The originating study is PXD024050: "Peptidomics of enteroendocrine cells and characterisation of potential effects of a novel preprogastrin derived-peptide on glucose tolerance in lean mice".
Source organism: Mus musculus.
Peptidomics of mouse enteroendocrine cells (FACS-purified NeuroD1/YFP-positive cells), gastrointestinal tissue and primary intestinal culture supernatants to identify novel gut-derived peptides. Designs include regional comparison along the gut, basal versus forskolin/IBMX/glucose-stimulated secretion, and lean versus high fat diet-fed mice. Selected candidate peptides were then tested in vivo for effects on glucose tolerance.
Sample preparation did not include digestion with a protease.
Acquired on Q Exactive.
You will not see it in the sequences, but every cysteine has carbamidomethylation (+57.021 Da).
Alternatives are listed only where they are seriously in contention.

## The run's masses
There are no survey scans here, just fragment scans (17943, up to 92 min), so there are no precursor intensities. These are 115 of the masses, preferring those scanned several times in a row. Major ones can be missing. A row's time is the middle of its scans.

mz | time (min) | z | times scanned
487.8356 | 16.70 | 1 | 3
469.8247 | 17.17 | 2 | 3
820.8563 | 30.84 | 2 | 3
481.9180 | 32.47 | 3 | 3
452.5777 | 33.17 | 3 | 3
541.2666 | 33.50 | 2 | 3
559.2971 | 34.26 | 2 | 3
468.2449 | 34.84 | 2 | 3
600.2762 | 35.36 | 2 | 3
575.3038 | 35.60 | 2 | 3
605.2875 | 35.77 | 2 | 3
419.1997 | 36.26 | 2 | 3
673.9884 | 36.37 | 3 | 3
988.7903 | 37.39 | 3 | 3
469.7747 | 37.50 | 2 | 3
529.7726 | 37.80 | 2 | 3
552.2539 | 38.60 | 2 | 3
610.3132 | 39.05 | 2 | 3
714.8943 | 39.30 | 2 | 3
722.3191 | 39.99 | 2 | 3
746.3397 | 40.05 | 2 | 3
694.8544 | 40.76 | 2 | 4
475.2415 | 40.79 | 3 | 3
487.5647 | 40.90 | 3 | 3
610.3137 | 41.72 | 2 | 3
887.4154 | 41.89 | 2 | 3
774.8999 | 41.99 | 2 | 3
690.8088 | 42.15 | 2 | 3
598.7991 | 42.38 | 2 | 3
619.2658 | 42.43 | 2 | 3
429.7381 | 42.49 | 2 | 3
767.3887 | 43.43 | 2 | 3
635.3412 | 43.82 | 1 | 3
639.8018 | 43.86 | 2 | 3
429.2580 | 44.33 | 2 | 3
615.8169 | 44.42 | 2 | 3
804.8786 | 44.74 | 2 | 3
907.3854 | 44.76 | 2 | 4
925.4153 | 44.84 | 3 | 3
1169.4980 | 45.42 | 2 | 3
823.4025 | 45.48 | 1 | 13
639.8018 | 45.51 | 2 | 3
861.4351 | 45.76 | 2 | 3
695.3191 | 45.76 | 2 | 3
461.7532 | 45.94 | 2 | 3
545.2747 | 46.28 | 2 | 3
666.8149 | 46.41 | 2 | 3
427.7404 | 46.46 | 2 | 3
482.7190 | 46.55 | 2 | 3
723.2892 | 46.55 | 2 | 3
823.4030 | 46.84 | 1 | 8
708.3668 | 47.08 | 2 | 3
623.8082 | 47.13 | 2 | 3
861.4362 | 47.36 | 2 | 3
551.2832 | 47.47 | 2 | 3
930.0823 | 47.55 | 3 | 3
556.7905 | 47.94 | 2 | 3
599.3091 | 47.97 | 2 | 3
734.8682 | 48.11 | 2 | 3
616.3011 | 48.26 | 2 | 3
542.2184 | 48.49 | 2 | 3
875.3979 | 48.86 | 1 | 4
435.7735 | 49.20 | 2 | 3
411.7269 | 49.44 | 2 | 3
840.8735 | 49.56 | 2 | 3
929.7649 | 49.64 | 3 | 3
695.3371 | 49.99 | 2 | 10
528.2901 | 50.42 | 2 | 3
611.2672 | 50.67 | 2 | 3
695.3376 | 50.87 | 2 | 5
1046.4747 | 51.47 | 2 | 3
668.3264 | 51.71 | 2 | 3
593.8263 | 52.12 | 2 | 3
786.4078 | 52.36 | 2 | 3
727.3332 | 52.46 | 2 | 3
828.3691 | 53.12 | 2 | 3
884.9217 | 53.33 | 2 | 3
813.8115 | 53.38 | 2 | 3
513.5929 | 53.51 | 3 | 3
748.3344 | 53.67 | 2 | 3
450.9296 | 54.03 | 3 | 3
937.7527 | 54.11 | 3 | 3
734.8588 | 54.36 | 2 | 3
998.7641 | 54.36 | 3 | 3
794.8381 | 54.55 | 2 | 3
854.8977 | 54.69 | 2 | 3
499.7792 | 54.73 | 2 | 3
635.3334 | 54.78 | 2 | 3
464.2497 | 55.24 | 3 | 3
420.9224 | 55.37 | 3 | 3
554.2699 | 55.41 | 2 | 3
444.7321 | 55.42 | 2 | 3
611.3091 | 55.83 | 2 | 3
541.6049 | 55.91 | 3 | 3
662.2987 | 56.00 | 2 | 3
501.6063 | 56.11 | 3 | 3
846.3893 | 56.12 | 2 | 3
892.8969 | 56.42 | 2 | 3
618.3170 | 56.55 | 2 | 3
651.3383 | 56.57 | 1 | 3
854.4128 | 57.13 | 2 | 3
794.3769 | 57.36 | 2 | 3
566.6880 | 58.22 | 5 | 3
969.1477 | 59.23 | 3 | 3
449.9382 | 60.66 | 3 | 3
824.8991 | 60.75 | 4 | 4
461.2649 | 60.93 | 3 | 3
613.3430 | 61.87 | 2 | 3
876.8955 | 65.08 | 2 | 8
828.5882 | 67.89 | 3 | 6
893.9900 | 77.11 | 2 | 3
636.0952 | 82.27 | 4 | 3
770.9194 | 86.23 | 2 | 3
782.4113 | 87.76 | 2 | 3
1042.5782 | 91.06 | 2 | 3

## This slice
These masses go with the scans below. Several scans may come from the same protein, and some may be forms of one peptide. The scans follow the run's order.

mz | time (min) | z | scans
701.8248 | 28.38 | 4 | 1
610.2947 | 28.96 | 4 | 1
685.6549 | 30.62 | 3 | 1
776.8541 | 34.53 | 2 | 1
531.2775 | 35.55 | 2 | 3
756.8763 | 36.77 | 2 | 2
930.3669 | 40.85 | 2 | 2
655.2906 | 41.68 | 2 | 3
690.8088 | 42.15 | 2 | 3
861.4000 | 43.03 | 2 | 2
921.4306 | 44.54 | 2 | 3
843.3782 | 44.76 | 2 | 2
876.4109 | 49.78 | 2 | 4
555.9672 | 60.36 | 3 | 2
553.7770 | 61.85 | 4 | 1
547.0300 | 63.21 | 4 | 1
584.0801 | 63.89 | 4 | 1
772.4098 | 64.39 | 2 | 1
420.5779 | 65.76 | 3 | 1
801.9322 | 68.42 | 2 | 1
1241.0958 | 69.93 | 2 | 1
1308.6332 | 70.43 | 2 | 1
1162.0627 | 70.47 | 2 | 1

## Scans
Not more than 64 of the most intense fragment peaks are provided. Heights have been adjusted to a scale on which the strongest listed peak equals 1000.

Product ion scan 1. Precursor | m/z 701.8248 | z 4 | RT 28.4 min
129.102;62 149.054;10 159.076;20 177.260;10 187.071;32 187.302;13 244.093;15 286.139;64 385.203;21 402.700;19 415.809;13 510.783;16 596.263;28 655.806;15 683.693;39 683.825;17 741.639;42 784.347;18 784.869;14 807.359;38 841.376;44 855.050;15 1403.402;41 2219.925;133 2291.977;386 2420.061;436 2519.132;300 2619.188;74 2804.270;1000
Putative peptide: GEVVKAPCRAGTEEEEEEEEQSRR (0.90)
Identified fragments: 2804.270 -> parent | 2420.061 -> y20 | 2291.977 -> y19 | 2519.132 -> y21 | 286.139 -> b3 | 807.359 -> y20^3 | 187.071 -> b2 | 596.263 -> y9^2 | 385.203 -> b4 | 159.076 -> a2 | 402.700 -> y6^2

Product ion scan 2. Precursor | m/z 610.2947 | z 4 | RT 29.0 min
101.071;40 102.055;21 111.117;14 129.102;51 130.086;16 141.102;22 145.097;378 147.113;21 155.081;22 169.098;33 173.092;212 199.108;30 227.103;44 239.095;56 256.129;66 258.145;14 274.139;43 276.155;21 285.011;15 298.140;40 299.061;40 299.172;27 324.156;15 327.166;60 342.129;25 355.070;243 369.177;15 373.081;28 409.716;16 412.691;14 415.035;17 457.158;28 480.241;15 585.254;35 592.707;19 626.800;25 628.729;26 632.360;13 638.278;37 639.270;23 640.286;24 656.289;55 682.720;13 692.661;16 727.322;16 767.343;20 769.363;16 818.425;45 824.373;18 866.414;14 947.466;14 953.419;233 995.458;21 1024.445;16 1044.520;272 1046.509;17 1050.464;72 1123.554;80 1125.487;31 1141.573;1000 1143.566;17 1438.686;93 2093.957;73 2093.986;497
Putative peptide: TATAPEDDKAPAEPPEGEEKVEK (0.99)
Identified fragments: 1141.573 -> y10 | 2093.986 -> y19 | 145.097 -> a2 | 1044.520 -> y9 | 173.092 -> b2 | 1123.554 -> y10-H2O | 256.129 -> b3-H2O | 327.166 -> b4-H2O | 656.289 -> internal PEDDKA | 129.102 -> y1-H2O | 818.425 -> y7 | 227.103 -> internal PE | 274.139 -> b3 | 298.140 -> internal APE | 585.254 -> internal PEDDK | 169.098 -> internal AP | 199.108 -> internal PE-CO | 457.158 -> internal PEDD | 626.800 -> y11-H2O^2 | 342.129 -> internal PED | 141.102 -> internal AP-CO | 155.081 -> b2-H2O | 147.113 -> y1 | 102.055 -> immonium E | 276.155 -> y2 | 409.716 -> y7^2 | 130.086 -> y1-NH3 | 369.177 -> internal APAE | 480.241 -> y13^3 | 324.156 -> internal EPP | 258.145 -> y2-H2O | 947.466 -> y8 | 632.360 -> y5

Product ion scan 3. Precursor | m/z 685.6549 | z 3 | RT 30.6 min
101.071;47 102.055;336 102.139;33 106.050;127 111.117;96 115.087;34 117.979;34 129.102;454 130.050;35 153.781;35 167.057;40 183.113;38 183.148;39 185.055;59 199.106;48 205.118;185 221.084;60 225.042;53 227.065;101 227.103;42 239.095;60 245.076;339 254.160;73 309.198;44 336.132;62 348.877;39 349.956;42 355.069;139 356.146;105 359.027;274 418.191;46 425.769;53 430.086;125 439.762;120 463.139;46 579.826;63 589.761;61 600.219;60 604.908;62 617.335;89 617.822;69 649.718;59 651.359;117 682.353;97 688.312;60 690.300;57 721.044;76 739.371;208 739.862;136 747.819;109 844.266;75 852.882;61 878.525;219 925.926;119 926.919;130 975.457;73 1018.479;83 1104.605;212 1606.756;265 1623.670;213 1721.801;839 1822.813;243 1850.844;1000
Putative peptide: KVPRPTAQPEEEDEDEVS (0.90)
Identified fragments: 1850.844 -> b16 | 1721.801 -> b15 | 245.076 -> internal ED | 102.055 -> immonium E | 1606.756 -> b14 | 878.525 -> b8 | 1104.605 -> b10 | 739.371 -> b13^2 | 205.118 -> y2 | 106.050 -> y1 | 439.762 -> b8^2 | 925.926 -> b16^2 | 651.359 -> internal PRPTAQ | 356.146 -> internal PEE | 227.065 -> internal ED-H2O | 617.335 -> b11^2 | 254.160 -> internal PR | 975.457 -> b17^2 | 852.882 -> b15-NH3^2 | 600.219 -> internal PEEED | 199.106 -> internal PT | 101.071 -> immonium Q | 227.103 -> internal PE

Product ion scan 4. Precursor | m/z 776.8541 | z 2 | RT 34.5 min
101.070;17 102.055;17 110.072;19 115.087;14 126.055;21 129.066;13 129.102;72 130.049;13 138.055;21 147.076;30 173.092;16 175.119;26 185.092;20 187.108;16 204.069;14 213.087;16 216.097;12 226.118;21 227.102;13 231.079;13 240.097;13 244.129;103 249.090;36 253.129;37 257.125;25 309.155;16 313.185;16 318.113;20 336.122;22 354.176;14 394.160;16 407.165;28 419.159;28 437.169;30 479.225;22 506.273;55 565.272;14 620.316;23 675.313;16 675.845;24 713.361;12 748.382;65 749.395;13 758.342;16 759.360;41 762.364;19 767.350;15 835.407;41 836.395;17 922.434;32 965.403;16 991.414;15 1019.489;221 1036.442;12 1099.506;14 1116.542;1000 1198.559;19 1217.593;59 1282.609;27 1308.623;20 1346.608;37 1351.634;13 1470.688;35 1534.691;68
Putative peptide: STM(+15.99)TPPSSGANPYAR (0.99)
Identified fragments: 1116.542 -> y11 | 1019.489 -> y10 | 748.382 -> y7 | 1217.593 -> y12 | 506.273 -> y4 | 835.407 -> y8 | 1346.608 -> y13-H2O | 249.090 -> internal TM(+15.99) | 922.434 -> y9 | 437.169 -> b4 | 419.159 -> b4-H2O | 175.119 -> y1 | 620.316 -> y5 | 336.122 -> b3 | 318.113 -> b3-H2O | 185.092 -> internal PS | 101.070 -> internal GA-CO | 1099.506 -> y11-NH3 | 129.066 -> internal GA | 231.079 -> internal TM(+15.99)-H2O | 216.097 -> internal SGA

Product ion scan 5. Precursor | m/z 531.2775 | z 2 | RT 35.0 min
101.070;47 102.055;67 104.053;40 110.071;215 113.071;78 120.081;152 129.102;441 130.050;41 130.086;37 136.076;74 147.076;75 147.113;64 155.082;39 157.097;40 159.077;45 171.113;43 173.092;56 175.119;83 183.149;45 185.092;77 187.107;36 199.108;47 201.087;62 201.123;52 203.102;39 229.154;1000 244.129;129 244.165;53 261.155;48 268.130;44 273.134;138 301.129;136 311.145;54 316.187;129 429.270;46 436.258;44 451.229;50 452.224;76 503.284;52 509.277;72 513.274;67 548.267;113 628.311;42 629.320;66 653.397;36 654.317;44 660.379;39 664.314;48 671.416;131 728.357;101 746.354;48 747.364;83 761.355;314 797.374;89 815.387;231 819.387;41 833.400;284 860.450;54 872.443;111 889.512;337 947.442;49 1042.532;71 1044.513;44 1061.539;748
Putative peptide: KSSTGSPTSPI (0.90)
Identified fragments: 229.154 -> y2 | 833.400 -> b9 | 815.387 -> b9-H2O | 316.187 -> y3 | 548.267 -> b6 | 728.357 -> b8-H2O | 199.108 -> b2-NH3

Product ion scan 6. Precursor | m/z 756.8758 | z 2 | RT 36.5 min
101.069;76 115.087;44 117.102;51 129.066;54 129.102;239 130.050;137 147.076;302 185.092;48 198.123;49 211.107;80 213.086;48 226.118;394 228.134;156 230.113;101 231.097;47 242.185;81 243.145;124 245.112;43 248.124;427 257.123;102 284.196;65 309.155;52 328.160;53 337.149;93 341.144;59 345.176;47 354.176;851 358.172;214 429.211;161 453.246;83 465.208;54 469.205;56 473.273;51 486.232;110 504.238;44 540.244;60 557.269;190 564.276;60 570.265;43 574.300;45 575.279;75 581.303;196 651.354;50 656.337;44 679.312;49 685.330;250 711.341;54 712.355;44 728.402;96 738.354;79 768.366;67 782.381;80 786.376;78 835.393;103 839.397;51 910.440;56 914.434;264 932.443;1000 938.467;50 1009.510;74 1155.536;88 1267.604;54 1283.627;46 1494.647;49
Putative peptide: VQPQQPPYAGAQTQ (0.99)
Identified fragments: 932.443 -> y9 | 354.176 -> internal QPQ | 248.124 -> y2 | 226.118 -> internal QP | 147.076 -> y1 | 914.434 -> y9-H2O | 358.172 -> y3-H2O | 581.303 -> b5 | 557.269 -> y6-H2O | 429.211 -> y4-H2O | 228.134 -> b2 | 130.050 -> y1-NH3 | 486.232 -> y5-H2O | 835.393 -> y8 | 257.123 -> internal QQ | 230.113 -> y2-H2O | 453.246 -> b4 | 211.107 -> b2-NH3 | 575.279 -> y6 | 1009.510 -> b9 | 564.276 -> b5-NH3 | 1267.604 -> y12-H2O | 711.341 -> internal PQQPPY | 129.066 -> y1-H2O | 328.160 -> internal AGAQ | 938.467 -> b8 | 198.123 -> internal QP-CO | 231.097 -> y2-NH3 | 504.238 -> y5

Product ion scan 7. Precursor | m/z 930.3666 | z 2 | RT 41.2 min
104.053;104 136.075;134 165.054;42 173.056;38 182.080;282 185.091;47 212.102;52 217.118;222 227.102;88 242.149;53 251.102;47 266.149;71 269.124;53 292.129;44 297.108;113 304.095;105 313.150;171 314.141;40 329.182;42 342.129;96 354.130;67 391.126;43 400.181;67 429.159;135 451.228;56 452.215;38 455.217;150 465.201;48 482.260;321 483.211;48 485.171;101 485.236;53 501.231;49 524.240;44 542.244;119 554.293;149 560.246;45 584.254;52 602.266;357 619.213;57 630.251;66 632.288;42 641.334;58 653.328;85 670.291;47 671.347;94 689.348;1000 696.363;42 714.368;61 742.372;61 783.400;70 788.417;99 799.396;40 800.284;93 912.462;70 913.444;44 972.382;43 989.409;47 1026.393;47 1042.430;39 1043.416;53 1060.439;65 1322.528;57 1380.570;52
Putative peptide: QYGPNSGGGNGAGGGGSMGDY (0.90)
Identified fragments: 182.080 -> y1 | 136.075 -> immonium Y | 542.244 -> b5-H2O | 297.108 -> y2 | 304.095 -> internal MGD | 104.053 -> immonium M | 485.171 -> y4 | 800.284 -> y9 | 354.130 -> y3 | 630.251 -> b6-NH3 | 1060.439 -> b12 | 1043.416 -> b12-NH3 | 269.124 -> internal GPN | 989.409 -> b11 | 560.246 -> b5 | 292.129 -> b2 | 972.382 -> b11-NH3 | 391.126 -> internal SMGD | 1042.430 -> b12-H2O

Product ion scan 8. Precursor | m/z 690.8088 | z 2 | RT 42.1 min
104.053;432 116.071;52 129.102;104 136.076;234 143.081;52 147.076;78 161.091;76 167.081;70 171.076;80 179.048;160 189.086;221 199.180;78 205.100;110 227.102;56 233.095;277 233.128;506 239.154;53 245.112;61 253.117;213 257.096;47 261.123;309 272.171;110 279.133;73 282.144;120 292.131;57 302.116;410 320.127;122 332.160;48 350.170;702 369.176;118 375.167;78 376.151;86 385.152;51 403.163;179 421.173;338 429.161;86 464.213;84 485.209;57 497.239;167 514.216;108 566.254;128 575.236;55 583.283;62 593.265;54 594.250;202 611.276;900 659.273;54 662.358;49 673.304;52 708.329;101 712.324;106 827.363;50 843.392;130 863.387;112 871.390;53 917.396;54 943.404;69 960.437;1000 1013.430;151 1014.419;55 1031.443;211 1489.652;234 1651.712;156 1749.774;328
Putative peptide: STMTPPSSGANPYA (0.99)
Identified fragments: 960.437 -> y10 | 350.170 -> y3 | 233.128 -> internal PY-CO | 104.053 -> immonium M | 302.116 -> b3-H2O | 421.173 -> b4 | 261.123 -> internal PY | 233.095 -> internal TM | 136.076 -> immonium Y | 189.086 -> b2 | 253.117 -> y2 | 1031.443 -> b11 | 403.163 -> b4-H2O | 1013.430 -> b11-H2O | 320.127 -> b3 | 282.144 -> internal PPS | 369.176 -> internal PPSS | 863.387 -> y9 | 205.100 -> internal TM-CO | 464.213 -> y4 | 171.076 -> b2-H2O | 375.167 -> internal NPY | 161.091 -> a2 | 943.404 -> y10-NH3 | 292.131 -> a3 | 1014.419 -> b11-NH3 | 917.396 -> b10 | 332.160 -> y3-H2O

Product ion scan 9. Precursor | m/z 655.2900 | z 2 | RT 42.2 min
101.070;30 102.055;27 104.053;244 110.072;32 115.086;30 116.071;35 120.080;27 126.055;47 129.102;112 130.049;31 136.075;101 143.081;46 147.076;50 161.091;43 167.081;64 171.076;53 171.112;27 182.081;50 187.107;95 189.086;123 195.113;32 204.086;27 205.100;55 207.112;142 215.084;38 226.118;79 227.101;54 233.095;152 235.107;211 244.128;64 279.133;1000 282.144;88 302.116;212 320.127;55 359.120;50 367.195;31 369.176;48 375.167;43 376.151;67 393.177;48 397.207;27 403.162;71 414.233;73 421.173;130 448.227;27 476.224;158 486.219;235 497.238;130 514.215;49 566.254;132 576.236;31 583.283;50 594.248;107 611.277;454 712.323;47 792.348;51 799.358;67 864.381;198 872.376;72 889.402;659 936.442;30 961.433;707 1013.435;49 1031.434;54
Against scan 8, this peptide measures about 71.04 Da lighter. The peaks in common include that scan's b2, b3, b4 and b11. Moved by the same mass: scan 8's y2 to 182.081 (y1 here), y3 to 279.133 (y2 here), y4 to 393.177 (y3 here), y9 to 792.348 (y8 here), y10 to 889.402 (y9 here).
Putative peptide: STMTPPSSGANPY (0.99)
Identified fragments: 279.133 -> y2 | 889.402 -> y9 | 104.053 -> immonium M | 302.116 -> b3-H2O | 233.095 -> internal TM | 421.173 -> b4 | 189.086 -> b2 | 136.075 -> immonium Y | 282.144 -> internal PPS | 872.376 -> y9-NH3 | 403.162 -> b4-H2O | 376.151 -> y3-NH3 | 205.100 -> internal TM-CO | 320.127 -> b3 | 1031.434 -> b11 | 171.076 -> b2-H2O | 792.348 -> y8 | 182.081 -> y1 | 1013.435 -> b11-H2O | 393.177 -> y3 | 369.176 -> internal PPSS | 375.167 -> y3-H2O | 161.091 -> a2 | 215.084 -> internal TM-H2O | 195.113 -> internal PP

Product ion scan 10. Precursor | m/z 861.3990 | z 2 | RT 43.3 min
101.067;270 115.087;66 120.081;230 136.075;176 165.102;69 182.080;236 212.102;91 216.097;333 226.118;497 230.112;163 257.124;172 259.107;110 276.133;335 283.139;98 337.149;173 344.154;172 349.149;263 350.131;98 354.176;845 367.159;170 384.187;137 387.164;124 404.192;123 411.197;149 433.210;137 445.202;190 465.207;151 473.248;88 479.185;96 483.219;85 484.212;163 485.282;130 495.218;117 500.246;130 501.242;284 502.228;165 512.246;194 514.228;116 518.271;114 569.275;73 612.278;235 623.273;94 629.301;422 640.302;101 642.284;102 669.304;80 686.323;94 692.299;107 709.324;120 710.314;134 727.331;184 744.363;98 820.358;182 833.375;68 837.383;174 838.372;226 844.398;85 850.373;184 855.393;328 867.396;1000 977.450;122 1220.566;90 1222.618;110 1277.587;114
Putative peptide: SQQTGPQQPQQFQGY (0.99)
Identified fragments: 867.396 -> y7 | 354.176 -> internal PQQ | 629.301 -> internal PQQFQ | 216.097 -> b2 | 855.393 -> b8 | 501.242 -> internal PQQF | 349.149 -> y3-H2O | 182.080 -> y1 | 120.081 -> immonium F | 838.372 -> b8-NH3 | 445.202 -> b4 | 727.331 -> b7 | 850.373 -> y7-NH3 | 136.075 -> immonium Y | 837.383 -> b8-H2O | 344.154 -> b3 | 367.159 -> y3 | 502.228 -> b5 | 484.212 -> b5-H2O | 411.197 -> internal GPQQ | 384.187 -> internal QTGP | 710.314 -> b7-NH3 | 404.192 -> internal QQF | 709.324 -> b7-H2O | 514.228 -> y4 | 1277.587 -> y11 | 642.284 -> y5 | 283.139 -> internal GPQ | 350.131 -> y3-NH3 | 686.323 -> internal PQQFQG | 1220.566 -> y10

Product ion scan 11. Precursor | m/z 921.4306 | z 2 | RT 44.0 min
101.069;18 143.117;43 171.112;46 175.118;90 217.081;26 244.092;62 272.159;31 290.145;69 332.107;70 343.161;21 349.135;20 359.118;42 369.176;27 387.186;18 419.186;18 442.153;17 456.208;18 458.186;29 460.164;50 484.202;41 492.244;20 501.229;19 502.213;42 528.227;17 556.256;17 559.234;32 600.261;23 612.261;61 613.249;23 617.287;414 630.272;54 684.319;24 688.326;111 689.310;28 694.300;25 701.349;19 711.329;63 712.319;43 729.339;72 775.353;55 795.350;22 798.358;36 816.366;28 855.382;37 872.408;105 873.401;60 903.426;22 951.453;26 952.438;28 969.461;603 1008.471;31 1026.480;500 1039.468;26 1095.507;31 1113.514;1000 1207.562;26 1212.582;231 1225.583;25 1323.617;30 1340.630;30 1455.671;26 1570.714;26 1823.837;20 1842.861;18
Putative peptide: GLTDDQVSGPPSAPTEDR (0.99)
Identified fragments: 1113.514 -> y11 | 969.461 -> y9 | 1026.480 -> y10 | 617.287 -> y5 | 1212.582 -> y12 | 688.326 -> y6 | 872.408 -> y8 | 175.118 -> y1 | 729.339 -> b7 | 332.107 -> internal TDD | 290.145 -> y2 | 711.329 -> b7-H2O | 244.092 -> internal DQ | 612.261 -> b6-H2O | 873.401 -> b9 | 775.353 -> y7 | 630.272 -> b6 | 460.164 -> internal TDDQ | 171.112 -> b2 | 712.319 -> b7-NH3 | 143.117 -> a2 | 502.213 -> b5 | 359.118 -> internal DDQ | 484.202 -> b5-H2O | 855.382 -> b9-H2O | 798.358 -> b8-H2O | 272.159 -> b3 | 1095.507 -> y11-H2O | 1008.471 -> y10-H2O | 1340.630 -> y13 | 1323.617 -> y13-NH3 | 458.186 -> internal DDQV | 816.366 -> b8 | 952.438 -> b10-H2O | 369.176 -> b4-H2O | 217.081 -> internal TD | 951.453 -> y9-H2O | 1207.562 -> b13-H2O | 1455.671 -> y14 | 600.261 -> y5-NH3 | 613.249 -> b6-NH3 | 343.161 -> internal DQV | 701.349 -> a7 | 387.186 -> b4 | 101.069 -> immonium Q | 419.186 -> y3

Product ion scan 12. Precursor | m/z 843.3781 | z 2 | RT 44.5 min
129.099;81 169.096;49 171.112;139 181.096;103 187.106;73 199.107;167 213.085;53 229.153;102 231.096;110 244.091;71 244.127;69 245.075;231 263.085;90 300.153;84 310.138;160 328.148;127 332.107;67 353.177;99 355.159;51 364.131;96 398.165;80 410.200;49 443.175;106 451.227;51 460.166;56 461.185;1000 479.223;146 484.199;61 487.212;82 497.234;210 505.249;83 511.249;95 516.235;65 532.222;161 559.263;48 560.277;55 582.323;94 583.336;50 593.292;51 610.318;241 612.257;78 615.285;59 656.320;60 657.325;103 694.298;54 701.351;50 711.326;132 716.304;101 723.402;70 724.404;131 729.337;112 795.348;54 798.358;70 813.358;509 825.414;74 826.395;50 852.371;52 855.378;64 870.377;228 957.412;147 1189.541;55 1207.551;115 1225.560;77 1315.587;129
Compared with scan 11, the neutral mass is about 156.11 Da lighter. Shared peaks include that scan's b2 and b7. Moved by the same mass: that scan's y3 to 263.085 (y2 here), y5 to 461.185 (y4 here), y6 to 532.222 (y5 here), y8 to 716.304 (y7 here), y9 to 813.358 (y8 here).
Putative peptide: GLTDDQVSGPPSAPTED (0.99)
Identified fragments: 461.185 -> y4 | 813.358 -> y8 | 245.075 -> y2-H2O | 870.377 -> y9 | 199.107 -> internal PT | 532.222 -> y5 | 310.138 -> internal PTE-H2O | 957.412 -> y10 | 171.112 -> b2 | 711.326 -> b7-H2O | 328.148 -> internal PTE | 1207.551 -> b13-H2O | 729.337 -> b7 | 231.096 -> internal TE | 443.175 -> y4-H2O | 181.096 -> internal PT-H2O | 716.304 -> y7 | 353.177 -> internal PPSA | 364.131 -> y3 | 263.085 -> y2 | 612.257 -> b6-H2O | 1225.560 -> b13 | 187.106 -> internal VS | 244.091 -> internal DQ | 798.358 -> b8-H2O | 244.127 -> internal VSG | 332.107 -> internal TDD | 855.378 -> b9-H2O | 484.199 -> b5-H2O | 460.166 -> internal TDDQ | 795.348 -> y8-H2O | 213.085 -> internal TE-H2O | 852.371 -> y9-H2O | 169.096 -> internal AP

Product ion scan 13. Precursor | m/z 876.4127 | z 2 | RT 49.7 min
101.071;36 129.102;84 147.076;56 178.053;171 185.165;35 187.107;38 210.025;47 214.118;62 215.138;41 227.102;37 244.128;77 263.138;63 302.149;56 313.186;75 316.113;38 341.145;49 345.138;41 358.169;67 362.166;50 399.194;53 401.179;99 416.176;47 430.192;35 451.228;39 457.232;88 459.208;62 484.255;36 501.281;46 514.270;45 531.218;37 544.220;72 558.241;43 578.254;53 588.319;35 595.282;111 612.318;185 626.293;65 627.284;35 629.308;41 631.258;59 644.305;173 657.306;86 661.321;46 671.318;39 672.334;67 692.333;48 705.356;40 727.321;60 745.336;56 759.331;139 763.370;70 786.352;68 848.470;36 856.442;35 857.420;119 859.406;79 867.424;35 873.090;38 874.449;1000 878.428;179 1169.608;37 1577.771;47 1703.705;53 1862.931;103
Putative peptide: unassigned

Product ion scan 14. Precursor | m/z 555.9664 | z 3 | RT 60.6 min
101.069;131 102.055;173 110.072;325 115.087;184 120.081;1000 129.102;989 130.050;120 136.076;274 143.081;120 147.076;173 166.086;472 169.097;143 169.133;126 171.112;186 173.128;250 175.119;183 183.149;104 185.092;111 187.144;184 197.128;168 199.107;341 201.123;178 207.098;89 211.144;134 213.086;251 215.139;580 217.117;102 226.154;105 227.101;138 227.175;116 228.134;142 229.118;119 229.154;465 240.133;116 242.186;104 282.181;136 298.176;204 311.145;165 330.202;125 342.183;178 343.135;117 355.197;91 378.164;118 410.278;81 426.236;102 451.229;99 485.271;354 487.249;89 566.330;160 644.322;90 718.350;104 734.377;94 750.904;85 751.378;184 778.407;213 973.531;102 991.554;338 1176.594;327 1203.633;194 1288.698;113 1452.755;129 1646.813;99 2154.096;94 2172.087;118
Putative peptide: TPVPEKAPPKAATPDF (0.90)
Identified fragments: 120.081 -> immonium F | 166.086 -> y1 | 199.107 -> b2 | 298.176 -> b3 | 171.112 -> a2 | 102.055 -> immonium E | 378.164 -> y3 | 750.904 -> b15^2

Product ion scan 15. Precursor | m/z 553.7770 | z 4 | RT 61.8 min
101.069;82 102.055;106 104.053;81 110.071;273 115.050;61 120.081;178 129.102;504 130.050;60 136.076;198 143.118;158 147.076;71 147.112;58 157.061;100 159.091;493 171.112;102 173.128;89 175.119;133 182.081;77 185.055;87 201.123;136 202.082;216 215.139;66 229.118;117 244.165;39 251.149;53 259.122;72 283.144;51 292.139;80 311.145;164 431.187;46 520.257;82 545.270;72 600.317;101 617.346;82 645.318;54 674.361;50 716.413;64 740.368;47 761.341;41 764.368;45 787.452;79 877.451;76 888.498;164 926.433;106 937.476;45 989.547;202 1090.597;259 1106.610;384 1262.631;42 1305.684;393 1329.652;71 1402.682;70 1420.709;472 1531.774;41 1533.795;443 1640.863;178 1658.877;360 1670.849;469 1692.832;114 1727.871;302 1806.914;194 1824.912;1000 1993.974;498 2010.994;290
Putative peptide: SNWPGHLDSQTTTAVGSAARR (0.99)
Identified fragments: 1824.912 -> y18 | 1993.974 -> y19-NH3 | 159.091 -> immonium W | 1420.709 -> y14 | 1670.849 -> y16 | 1533.795 -> y15 | 1305.684 -> y13 | 1727.871 -> y17 | 2010.994 -> y19 | 110.071 -> immonium H | 1090.597 -> y11 | 202.082 -> b2 | 989.547 -> y10 | 1806.914 -> y18-H2O | 888.498 -> y9 | 143.118 -> internal AV-CO | 201.123 -> internal LD-CO | 175.119 -> y1 | 229.118 -> internal LD | 171.112 -> internal AV | 600.317 -> y6-NH3 | 185.055 -> b2-NH3 | 617.346 -> y6 | 292.139 -> internal PGH | 787.452 -> y8 | 716.413 -> y7 | 251.149 -> internal HL

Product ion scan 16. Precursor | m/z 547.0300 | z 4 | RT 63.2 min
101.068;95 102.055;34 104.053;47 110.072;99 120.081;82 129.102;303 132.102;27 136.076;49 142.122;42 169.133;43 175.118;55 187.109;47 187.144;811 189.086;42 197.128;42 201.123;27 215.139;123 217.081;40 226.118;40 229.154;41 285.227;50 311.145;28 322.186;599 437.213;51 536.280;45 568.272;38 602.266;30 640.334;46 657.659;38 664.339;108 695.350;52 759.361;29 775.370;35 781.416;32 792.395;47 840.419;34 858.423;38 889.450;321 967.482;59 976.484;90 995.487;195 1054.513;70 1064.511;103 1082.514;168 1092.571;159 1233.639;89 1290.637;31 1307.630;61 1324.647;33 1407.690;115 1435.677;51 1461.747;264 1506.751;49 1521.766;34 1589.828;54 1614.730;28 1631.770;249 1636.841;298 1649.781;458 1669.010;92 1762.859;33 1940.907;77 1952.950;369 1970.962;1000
Putative peptide: TISEEERKVHSPQQVDFR (0.99)
Identified fragments: 1970.962 -> y16 | 187.144 -> a2 | 322.186 -> y2 | 1952.950 -> y16-H2O | 889.450 -> y7 | 215.139 -> b2 | 664.339 -> y5 | 110.072 -> immonium H | 976.484 -> y8 | 120.081 -> immonium F | 175.118 -> y1 | 695.350 -> y17^3 | 437.213 -> y3 | 792.395 -> y6 | 536.280 -> y4 | 197.128 -> b2-H2O | 189.086 -> internal SE-CO | 226.118 -> internal PQ | 217.081 -> internal SE | 657.659 -> y16^3 | 568.272 -> internal PQQVD | 775.370 -> y6-NH3 | 102.055 -> immonium E | 1521.766 -> b13 | 201.123 -> internal IS

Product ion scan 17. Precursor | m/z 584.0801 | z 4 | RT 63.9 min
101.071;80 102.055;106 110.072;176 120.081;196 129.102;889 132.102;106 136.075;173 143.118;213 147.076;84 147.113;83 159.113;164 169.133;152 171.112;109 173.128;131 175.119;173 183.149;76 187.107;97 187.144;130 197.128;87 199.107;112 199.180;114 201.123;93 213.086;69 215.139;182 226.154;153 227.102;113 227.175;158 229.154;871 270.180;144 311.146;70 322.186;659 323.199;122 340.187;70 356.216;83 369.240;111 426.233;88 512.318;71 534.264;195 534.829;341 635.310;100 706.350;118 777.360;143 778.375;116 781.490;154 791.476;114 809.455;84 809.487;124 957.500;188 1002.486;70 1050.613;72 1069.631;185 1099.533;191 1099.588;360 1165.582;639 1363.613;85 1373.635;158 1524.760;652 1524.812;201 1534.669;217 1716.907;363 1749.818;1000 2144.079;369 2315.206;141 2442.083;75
Putative peptide: KGTPKTPVPEKAPPKAATPDFR (0.90)
Identified fragments: 322.186 -> y2 | 1099.588 -> y10 | 1524.812 -> y14 | 120.081 -> immonium F | 534.264 -> y4 | 175.119 -> y1 | 781.490 -> a8 | 809.487 -> b8 | 706.350 -> y6 | 791.476 -> b8-H2O | 102.055 -> immonium E | 635.310 -> y5 | 512.318 -> b5

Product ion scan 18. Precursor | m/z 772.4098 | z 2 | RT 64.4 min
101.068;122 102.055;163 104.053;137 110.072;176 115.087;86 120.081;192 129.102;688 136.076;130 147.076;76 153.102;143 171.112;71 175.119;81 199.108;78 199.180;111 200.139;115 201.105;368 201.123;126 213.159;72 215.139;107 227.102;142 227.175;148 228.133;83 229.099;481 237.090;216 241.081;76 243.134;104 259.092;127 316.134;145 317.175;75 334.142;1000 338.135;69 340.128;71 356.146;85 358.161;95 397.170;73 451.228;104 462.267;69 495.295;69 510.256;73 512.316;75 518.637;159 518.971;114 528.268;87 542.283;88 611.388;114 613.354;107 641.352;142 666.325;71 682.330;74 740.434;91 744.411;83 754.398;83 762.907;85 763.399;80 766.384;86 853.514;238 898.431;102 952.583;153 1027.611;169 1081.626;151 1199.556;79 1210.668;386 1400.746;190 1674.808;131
Putative peptide: AKVVNVEIVEEPMS (0.90)
Identified fragments: 334.142 -> y3 | 1210.668 -> b11 | 853.514 -> b8 | 237.090 -> y2 | 102.055 -> immonium E | 952.583 -> b9 | 1081.626 -> b10 | 316.134 -> y3-H2O | 104.053 -> immonium M | 200.139 -> b2 | 611.388 -> b6 | 358.161 -> internal VEE | 740.434 -> b7 | 356.146 -> internal EEP | 763.399 -> parent-H2O^2 | 512.316 -> b5 | 338.135 -> internal EEP-H2O | 495.295 -> b5-NH3

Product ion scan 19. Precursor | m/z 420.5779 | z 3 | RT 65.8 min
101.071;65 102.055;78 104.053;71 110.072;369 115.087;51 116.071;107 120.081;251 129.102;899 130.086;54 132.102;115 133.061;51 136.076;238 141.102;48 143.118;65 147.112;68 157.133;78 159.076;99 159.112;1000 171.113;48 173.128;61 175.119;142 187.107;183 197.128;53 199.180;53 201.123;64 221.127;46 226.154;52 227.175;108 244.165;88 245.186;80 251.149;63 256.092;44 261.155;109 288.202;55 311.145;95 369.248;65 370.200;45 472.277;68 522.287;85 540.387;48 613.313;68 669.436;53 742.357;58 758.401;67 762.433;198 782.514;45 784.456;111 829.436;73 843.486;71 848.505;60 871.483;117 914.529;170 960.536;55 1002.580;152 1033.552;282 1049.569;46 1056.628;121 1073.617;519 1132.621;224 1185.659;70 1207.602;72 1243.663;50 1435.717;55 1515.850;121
Putative peptide: SVASDEKKVALL (0.90)
Identified fragments: 159.112 -> a2 | 1073.617 -> y10 | 187.107 -> b2 | 1002.580 -> y9 | 132.102 -> y1 | 227.175 -> y2-H2O | 245.186 -> y2 | 102.055 -> immonium E | 782.514 -> y7-H2O

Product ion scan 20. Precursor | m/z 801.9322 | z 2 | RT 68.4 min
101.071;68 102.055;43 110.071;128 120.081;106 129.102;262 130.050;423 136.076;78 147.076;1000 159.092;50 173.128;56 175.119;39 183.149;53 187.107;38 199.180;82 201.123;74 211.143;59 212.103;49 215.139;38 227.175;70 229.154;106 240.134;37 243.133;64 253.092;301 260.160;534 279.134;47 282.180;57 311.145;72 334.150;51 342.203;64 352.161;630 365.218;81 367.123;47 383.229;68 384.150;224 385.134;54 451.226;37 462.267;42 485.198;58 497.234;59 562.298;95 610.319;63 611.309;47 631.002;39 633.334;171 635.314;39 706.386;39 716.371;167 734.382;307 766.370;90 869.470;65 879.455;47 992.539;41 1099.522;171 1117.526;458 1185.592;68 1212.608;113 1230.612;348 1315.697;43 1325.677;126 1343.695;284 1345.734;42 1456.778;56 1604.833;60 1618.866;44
Putative peptide: DHVPLATPNGDILIQ (0.90)
Identified fragments: 147.076 -> y1 | 352.161 -> b3 | 260.160 -> y2 | 1117.526 -> b11 | 130.050 -> y1-NH3 | 1230.612 -> b12 | 734.382 -> b7 | 253.092 -> b2 | 1343.695 -> b13 | 384.150 -> internal PNGD | 633.334 -> b6 | 1099.522 -> b11-H2O | 716.371 -> b7-H2O | 110.071 -> immonium H | 1325.677 -> b13-H2O | 1212.608 -> b12-H2O | 562.298 -> b5 | 199.180 -> internal IL-CO | 227.175 -> internal IL | 383.229 -> internal PLAT | 101.071 -> immonium Q | 869.470 -> y8 | 243.133 -> y2-NH3 | 342.203 -> internal DIL | 610.319 -> internal PNGDIL | 211.143 -> internal PL | 497.234 -> internal PNGDI | 282.180 -> internal PLA | 1456.778 -> b14 | 183.149 -> internal PL-CO | 334.150 -> b3-H2O | 212.103 -> internal PN | 1315.697 -> a13 | 706.386 -> a7

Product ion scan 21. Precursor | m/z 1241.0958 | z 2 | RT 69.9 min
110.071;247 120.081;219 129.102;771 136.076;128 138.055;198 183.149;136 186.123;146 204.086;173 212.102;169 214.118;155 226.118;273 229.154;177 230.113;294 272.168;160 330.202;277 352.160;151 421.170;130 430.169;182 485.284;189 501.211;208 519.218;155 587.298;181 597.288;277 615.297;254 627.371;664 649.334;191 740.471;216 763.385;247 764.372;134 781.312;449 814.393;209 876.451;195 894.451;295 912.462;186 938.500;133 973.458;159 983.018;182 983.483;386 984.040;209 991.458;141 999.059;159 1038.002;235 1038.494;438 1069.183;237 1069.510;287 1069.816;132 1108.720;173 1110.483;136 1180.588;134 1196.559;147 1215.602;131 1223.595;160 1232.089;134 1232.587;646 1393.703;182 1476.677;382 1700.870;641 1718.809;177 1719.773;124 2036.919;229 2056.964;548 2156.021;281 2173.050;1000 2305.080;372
Putative peptide: AASMSAFDPLKNQDEINKNVMSA (0.99)
Identified fragments: 1232.587 -> parent-NH3^2 | 1700.870 -> y15 | 2056.964 -> b19-H2O | 781.312 -> b8 | 1476.677 -> b14 | 2305.080 -> b21 | 230.113 -> b3 | 2156.021 -> b20-H2O | 763.385 -> y7 | 1038.002 -> b19^2 | 120.081 -> immonium F | 501.211 -> b6-H2O | 876.451 -> y8 | 649.334 -> y6 | 430.169 -> b5-H2O | 1718.809 -> b16 | 212.102 -> b3-H2O | 973.458 -> b10-H2O | 519.218 -> b6 | 1196.559 -> b22^2 | 991.458 -> b10 | 1232.089 -> parent-H2O^2 | 1215.602 -> b12-H2O | 421.170 -> internal SAFD

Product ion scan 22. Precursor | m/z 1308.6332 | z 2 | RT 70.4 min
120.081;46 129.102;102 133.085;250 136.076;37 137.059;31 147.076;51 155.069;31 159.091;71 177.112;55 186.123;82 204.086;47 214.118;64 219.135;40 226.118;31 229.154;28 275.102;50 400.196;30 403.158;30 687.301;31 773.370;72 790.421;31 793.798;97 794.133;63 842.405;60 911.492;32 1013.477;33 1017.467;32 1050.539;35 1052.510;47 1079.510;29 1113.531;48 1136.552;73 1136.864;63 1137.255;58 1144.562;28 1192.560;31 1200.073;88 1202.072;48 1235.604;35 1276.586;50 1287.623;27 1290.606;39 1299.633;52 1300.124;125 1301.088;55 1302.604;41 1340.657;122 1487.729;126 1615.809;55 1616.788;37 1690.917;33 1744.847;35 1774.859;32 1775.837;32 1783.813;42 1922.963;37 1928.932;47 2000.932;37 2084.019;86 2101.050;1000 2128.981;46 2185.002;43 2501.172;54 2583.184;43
Putative peptide: NVWDTAGQEKFGGLRDGYYIQAQ (0.99)
Identified fragments: 1487.729 -> y13 | 1300.124 -> parent-NH3^2 | 1340.657 -> y12 | 1200.073 -> b21^2 | 2084.019 -> y19-H2O | 186.123 -> a2 | 159.091 -> immonium W | 214.118 -> b2 | 842.405 -> y7 | 1615.809 -> y14 | 1299.633 -> parent-H2O^2 | 147.076 -> y1 | 1276.586 -> b11 | 1113.531 -> y9 | 1202.072 -> y21^2 | 120.081 -> immonium F | 136.076 -> immonium Y | 1235.604 -> b22^2 | 1744.847 -> y15 | 1774.859 -> b16 | 687.301 -> b6 | 403.158 -> internal WDT | 400.196 -> b3 | 1079.510 -> b19^2

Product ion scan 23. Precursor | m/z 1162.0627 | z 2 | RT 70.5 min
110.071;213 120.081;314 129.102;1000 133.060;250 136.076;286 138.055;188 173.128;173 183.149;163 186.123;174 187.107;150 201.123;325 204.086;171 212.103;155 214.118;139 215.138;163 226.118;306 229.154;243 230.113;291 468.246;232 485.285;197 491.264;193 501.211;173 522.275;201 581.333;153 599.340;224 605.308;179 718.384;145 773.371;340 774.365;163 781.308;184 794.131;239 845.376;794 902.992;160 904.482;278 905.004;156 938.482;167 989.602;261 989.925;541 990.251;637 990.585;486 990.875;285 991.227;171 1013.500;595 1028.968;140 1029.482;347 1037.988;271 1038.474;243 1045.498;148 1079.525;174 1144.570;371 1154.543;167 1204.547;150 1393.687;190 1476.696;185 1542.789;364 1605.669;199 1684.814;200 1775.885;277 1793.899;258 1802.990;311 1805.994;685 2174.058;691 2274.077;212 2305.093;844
Against scan 21, this peptide measures about 158.07 Da lighter. Recurring here: that scan's b3, b8, b14 and b19^2. Shifted by that mass: that scan's y6 to 491.264 (y4 here), y7 to 605.308 (y5 here), y8 to 718.384 (y6 here), y15 to 1542.789 (y13 here).
Putative peptide: AASMSAFDPLKNQDEINKNVM (0.90)
Identified fragments: 2174.058 -> b20 | 1542.789 -> y13 | 1029.482 -> b19-NH3^2 | 120.081 -> immonium F | 230.113 -> b3 | 1037.988 -> b19^2 | 491.264 -> y4 | 1476.696 -> b14 | 781.308 -> b8 | 605.308 -> y5 | 501.211 -> b6-H2O | 938.482 -> y16^2 | 212.103 -> b3-H2O | 1204.547 -> y10 | 718.384 -> y6

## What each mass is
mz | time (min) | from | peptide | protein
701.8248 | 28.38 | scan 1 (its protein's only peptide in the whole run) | GEVVKAPCRAGTEEEEEEEEQSRR | Psmg1 (rests on one peptide)
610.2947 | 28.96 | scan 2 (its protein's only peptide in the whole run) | TATAPEDDKAPAEPPEGEEKVEK | Chd4 (rests on one peptide)
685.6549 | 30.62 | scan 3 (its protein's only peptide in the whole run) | KVPRPTAQPEEEDEDEVS | Fkbp15 (rests on one peptide)
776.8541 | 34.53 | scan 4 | STM(+15.99)TPPSSGANPYAR | Tfg
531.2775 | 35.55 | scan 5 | KSSTGSPTSPI | Mylk
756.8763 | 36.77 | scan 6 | VQPQQPPYAGAQTQ | Tfg
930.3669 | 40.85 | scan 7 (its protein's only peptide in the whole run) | QYGPNSGGGNGAGGGGSMGDY | Actn4 (rests on one peptide)
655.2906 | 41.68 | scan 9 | STMTPPSSGANPY | Tfg
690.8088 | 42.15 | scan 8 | STMTPPSSGANPYA | Tfg
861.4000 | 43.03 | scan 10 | SQQTGPQQPQQFQGY | Tfg
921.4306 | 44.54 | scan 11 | GLTDDQVSGPPSAPTEDR | Tfg
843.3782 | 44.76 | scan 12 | GLTDDQVSGPPSAPTED | Tfg
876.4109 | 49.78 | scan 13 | unassigned | -
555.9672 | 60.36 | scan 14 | TPVPEKAPPKAATPDF | Mylk
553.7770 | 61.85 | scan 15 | SNWPGHLDSQTTTAVGSAARR | Synm
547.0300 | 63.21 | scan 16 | TISEEERKVHSPQQVDFR | Mylk
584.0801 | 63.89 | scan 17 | KGTPKTPVPEKAPPKAATPDFR | Mylk
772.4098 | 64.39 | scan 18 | AKVVNVEIVEEPMS | Synm
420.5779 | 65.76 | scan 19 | SVASDEKKVALL | Synm
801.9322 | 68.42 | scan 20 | DHVPLATPNGDILIQ | Abcd3
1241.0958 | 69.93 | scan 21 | AASMSAFDPLKNQDEINKNVMSA | Tfg
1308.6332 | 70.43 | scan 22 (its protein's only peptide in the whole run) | NVWDTAGQEKFGGLRDGYYIQAQ | Rasl2-9 (or a close relative) (rests on one peptide)
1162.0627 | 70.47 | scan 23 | AASMSAFDPLKNQDEINKNVM | Tfg

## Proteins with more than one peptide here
- Scans 4, 6, 8, 9, 10, 11, 12, 21 and 23: 9 peptides of TFG protein (Tfg, Q9Z1A1). These scans cover residues 163-185, 187-204, 222-235, 274-288 and 366-380 of its 397 residues.
- Scans 5, 14, 16 and 17: 4 peptides of Myosin light chain kinase, smooth muscle (Mylk, Q6PDN3). These scans cover residues 925-942, 948-969 and 1793-1803 of its 1941 residues.
- Scans 15, 18 and 19: 3 peptides of Synemin (Synm, Q70IV5). These scans cover residues 376-396, 743-756 and 1534-1545 of its 1561 residues.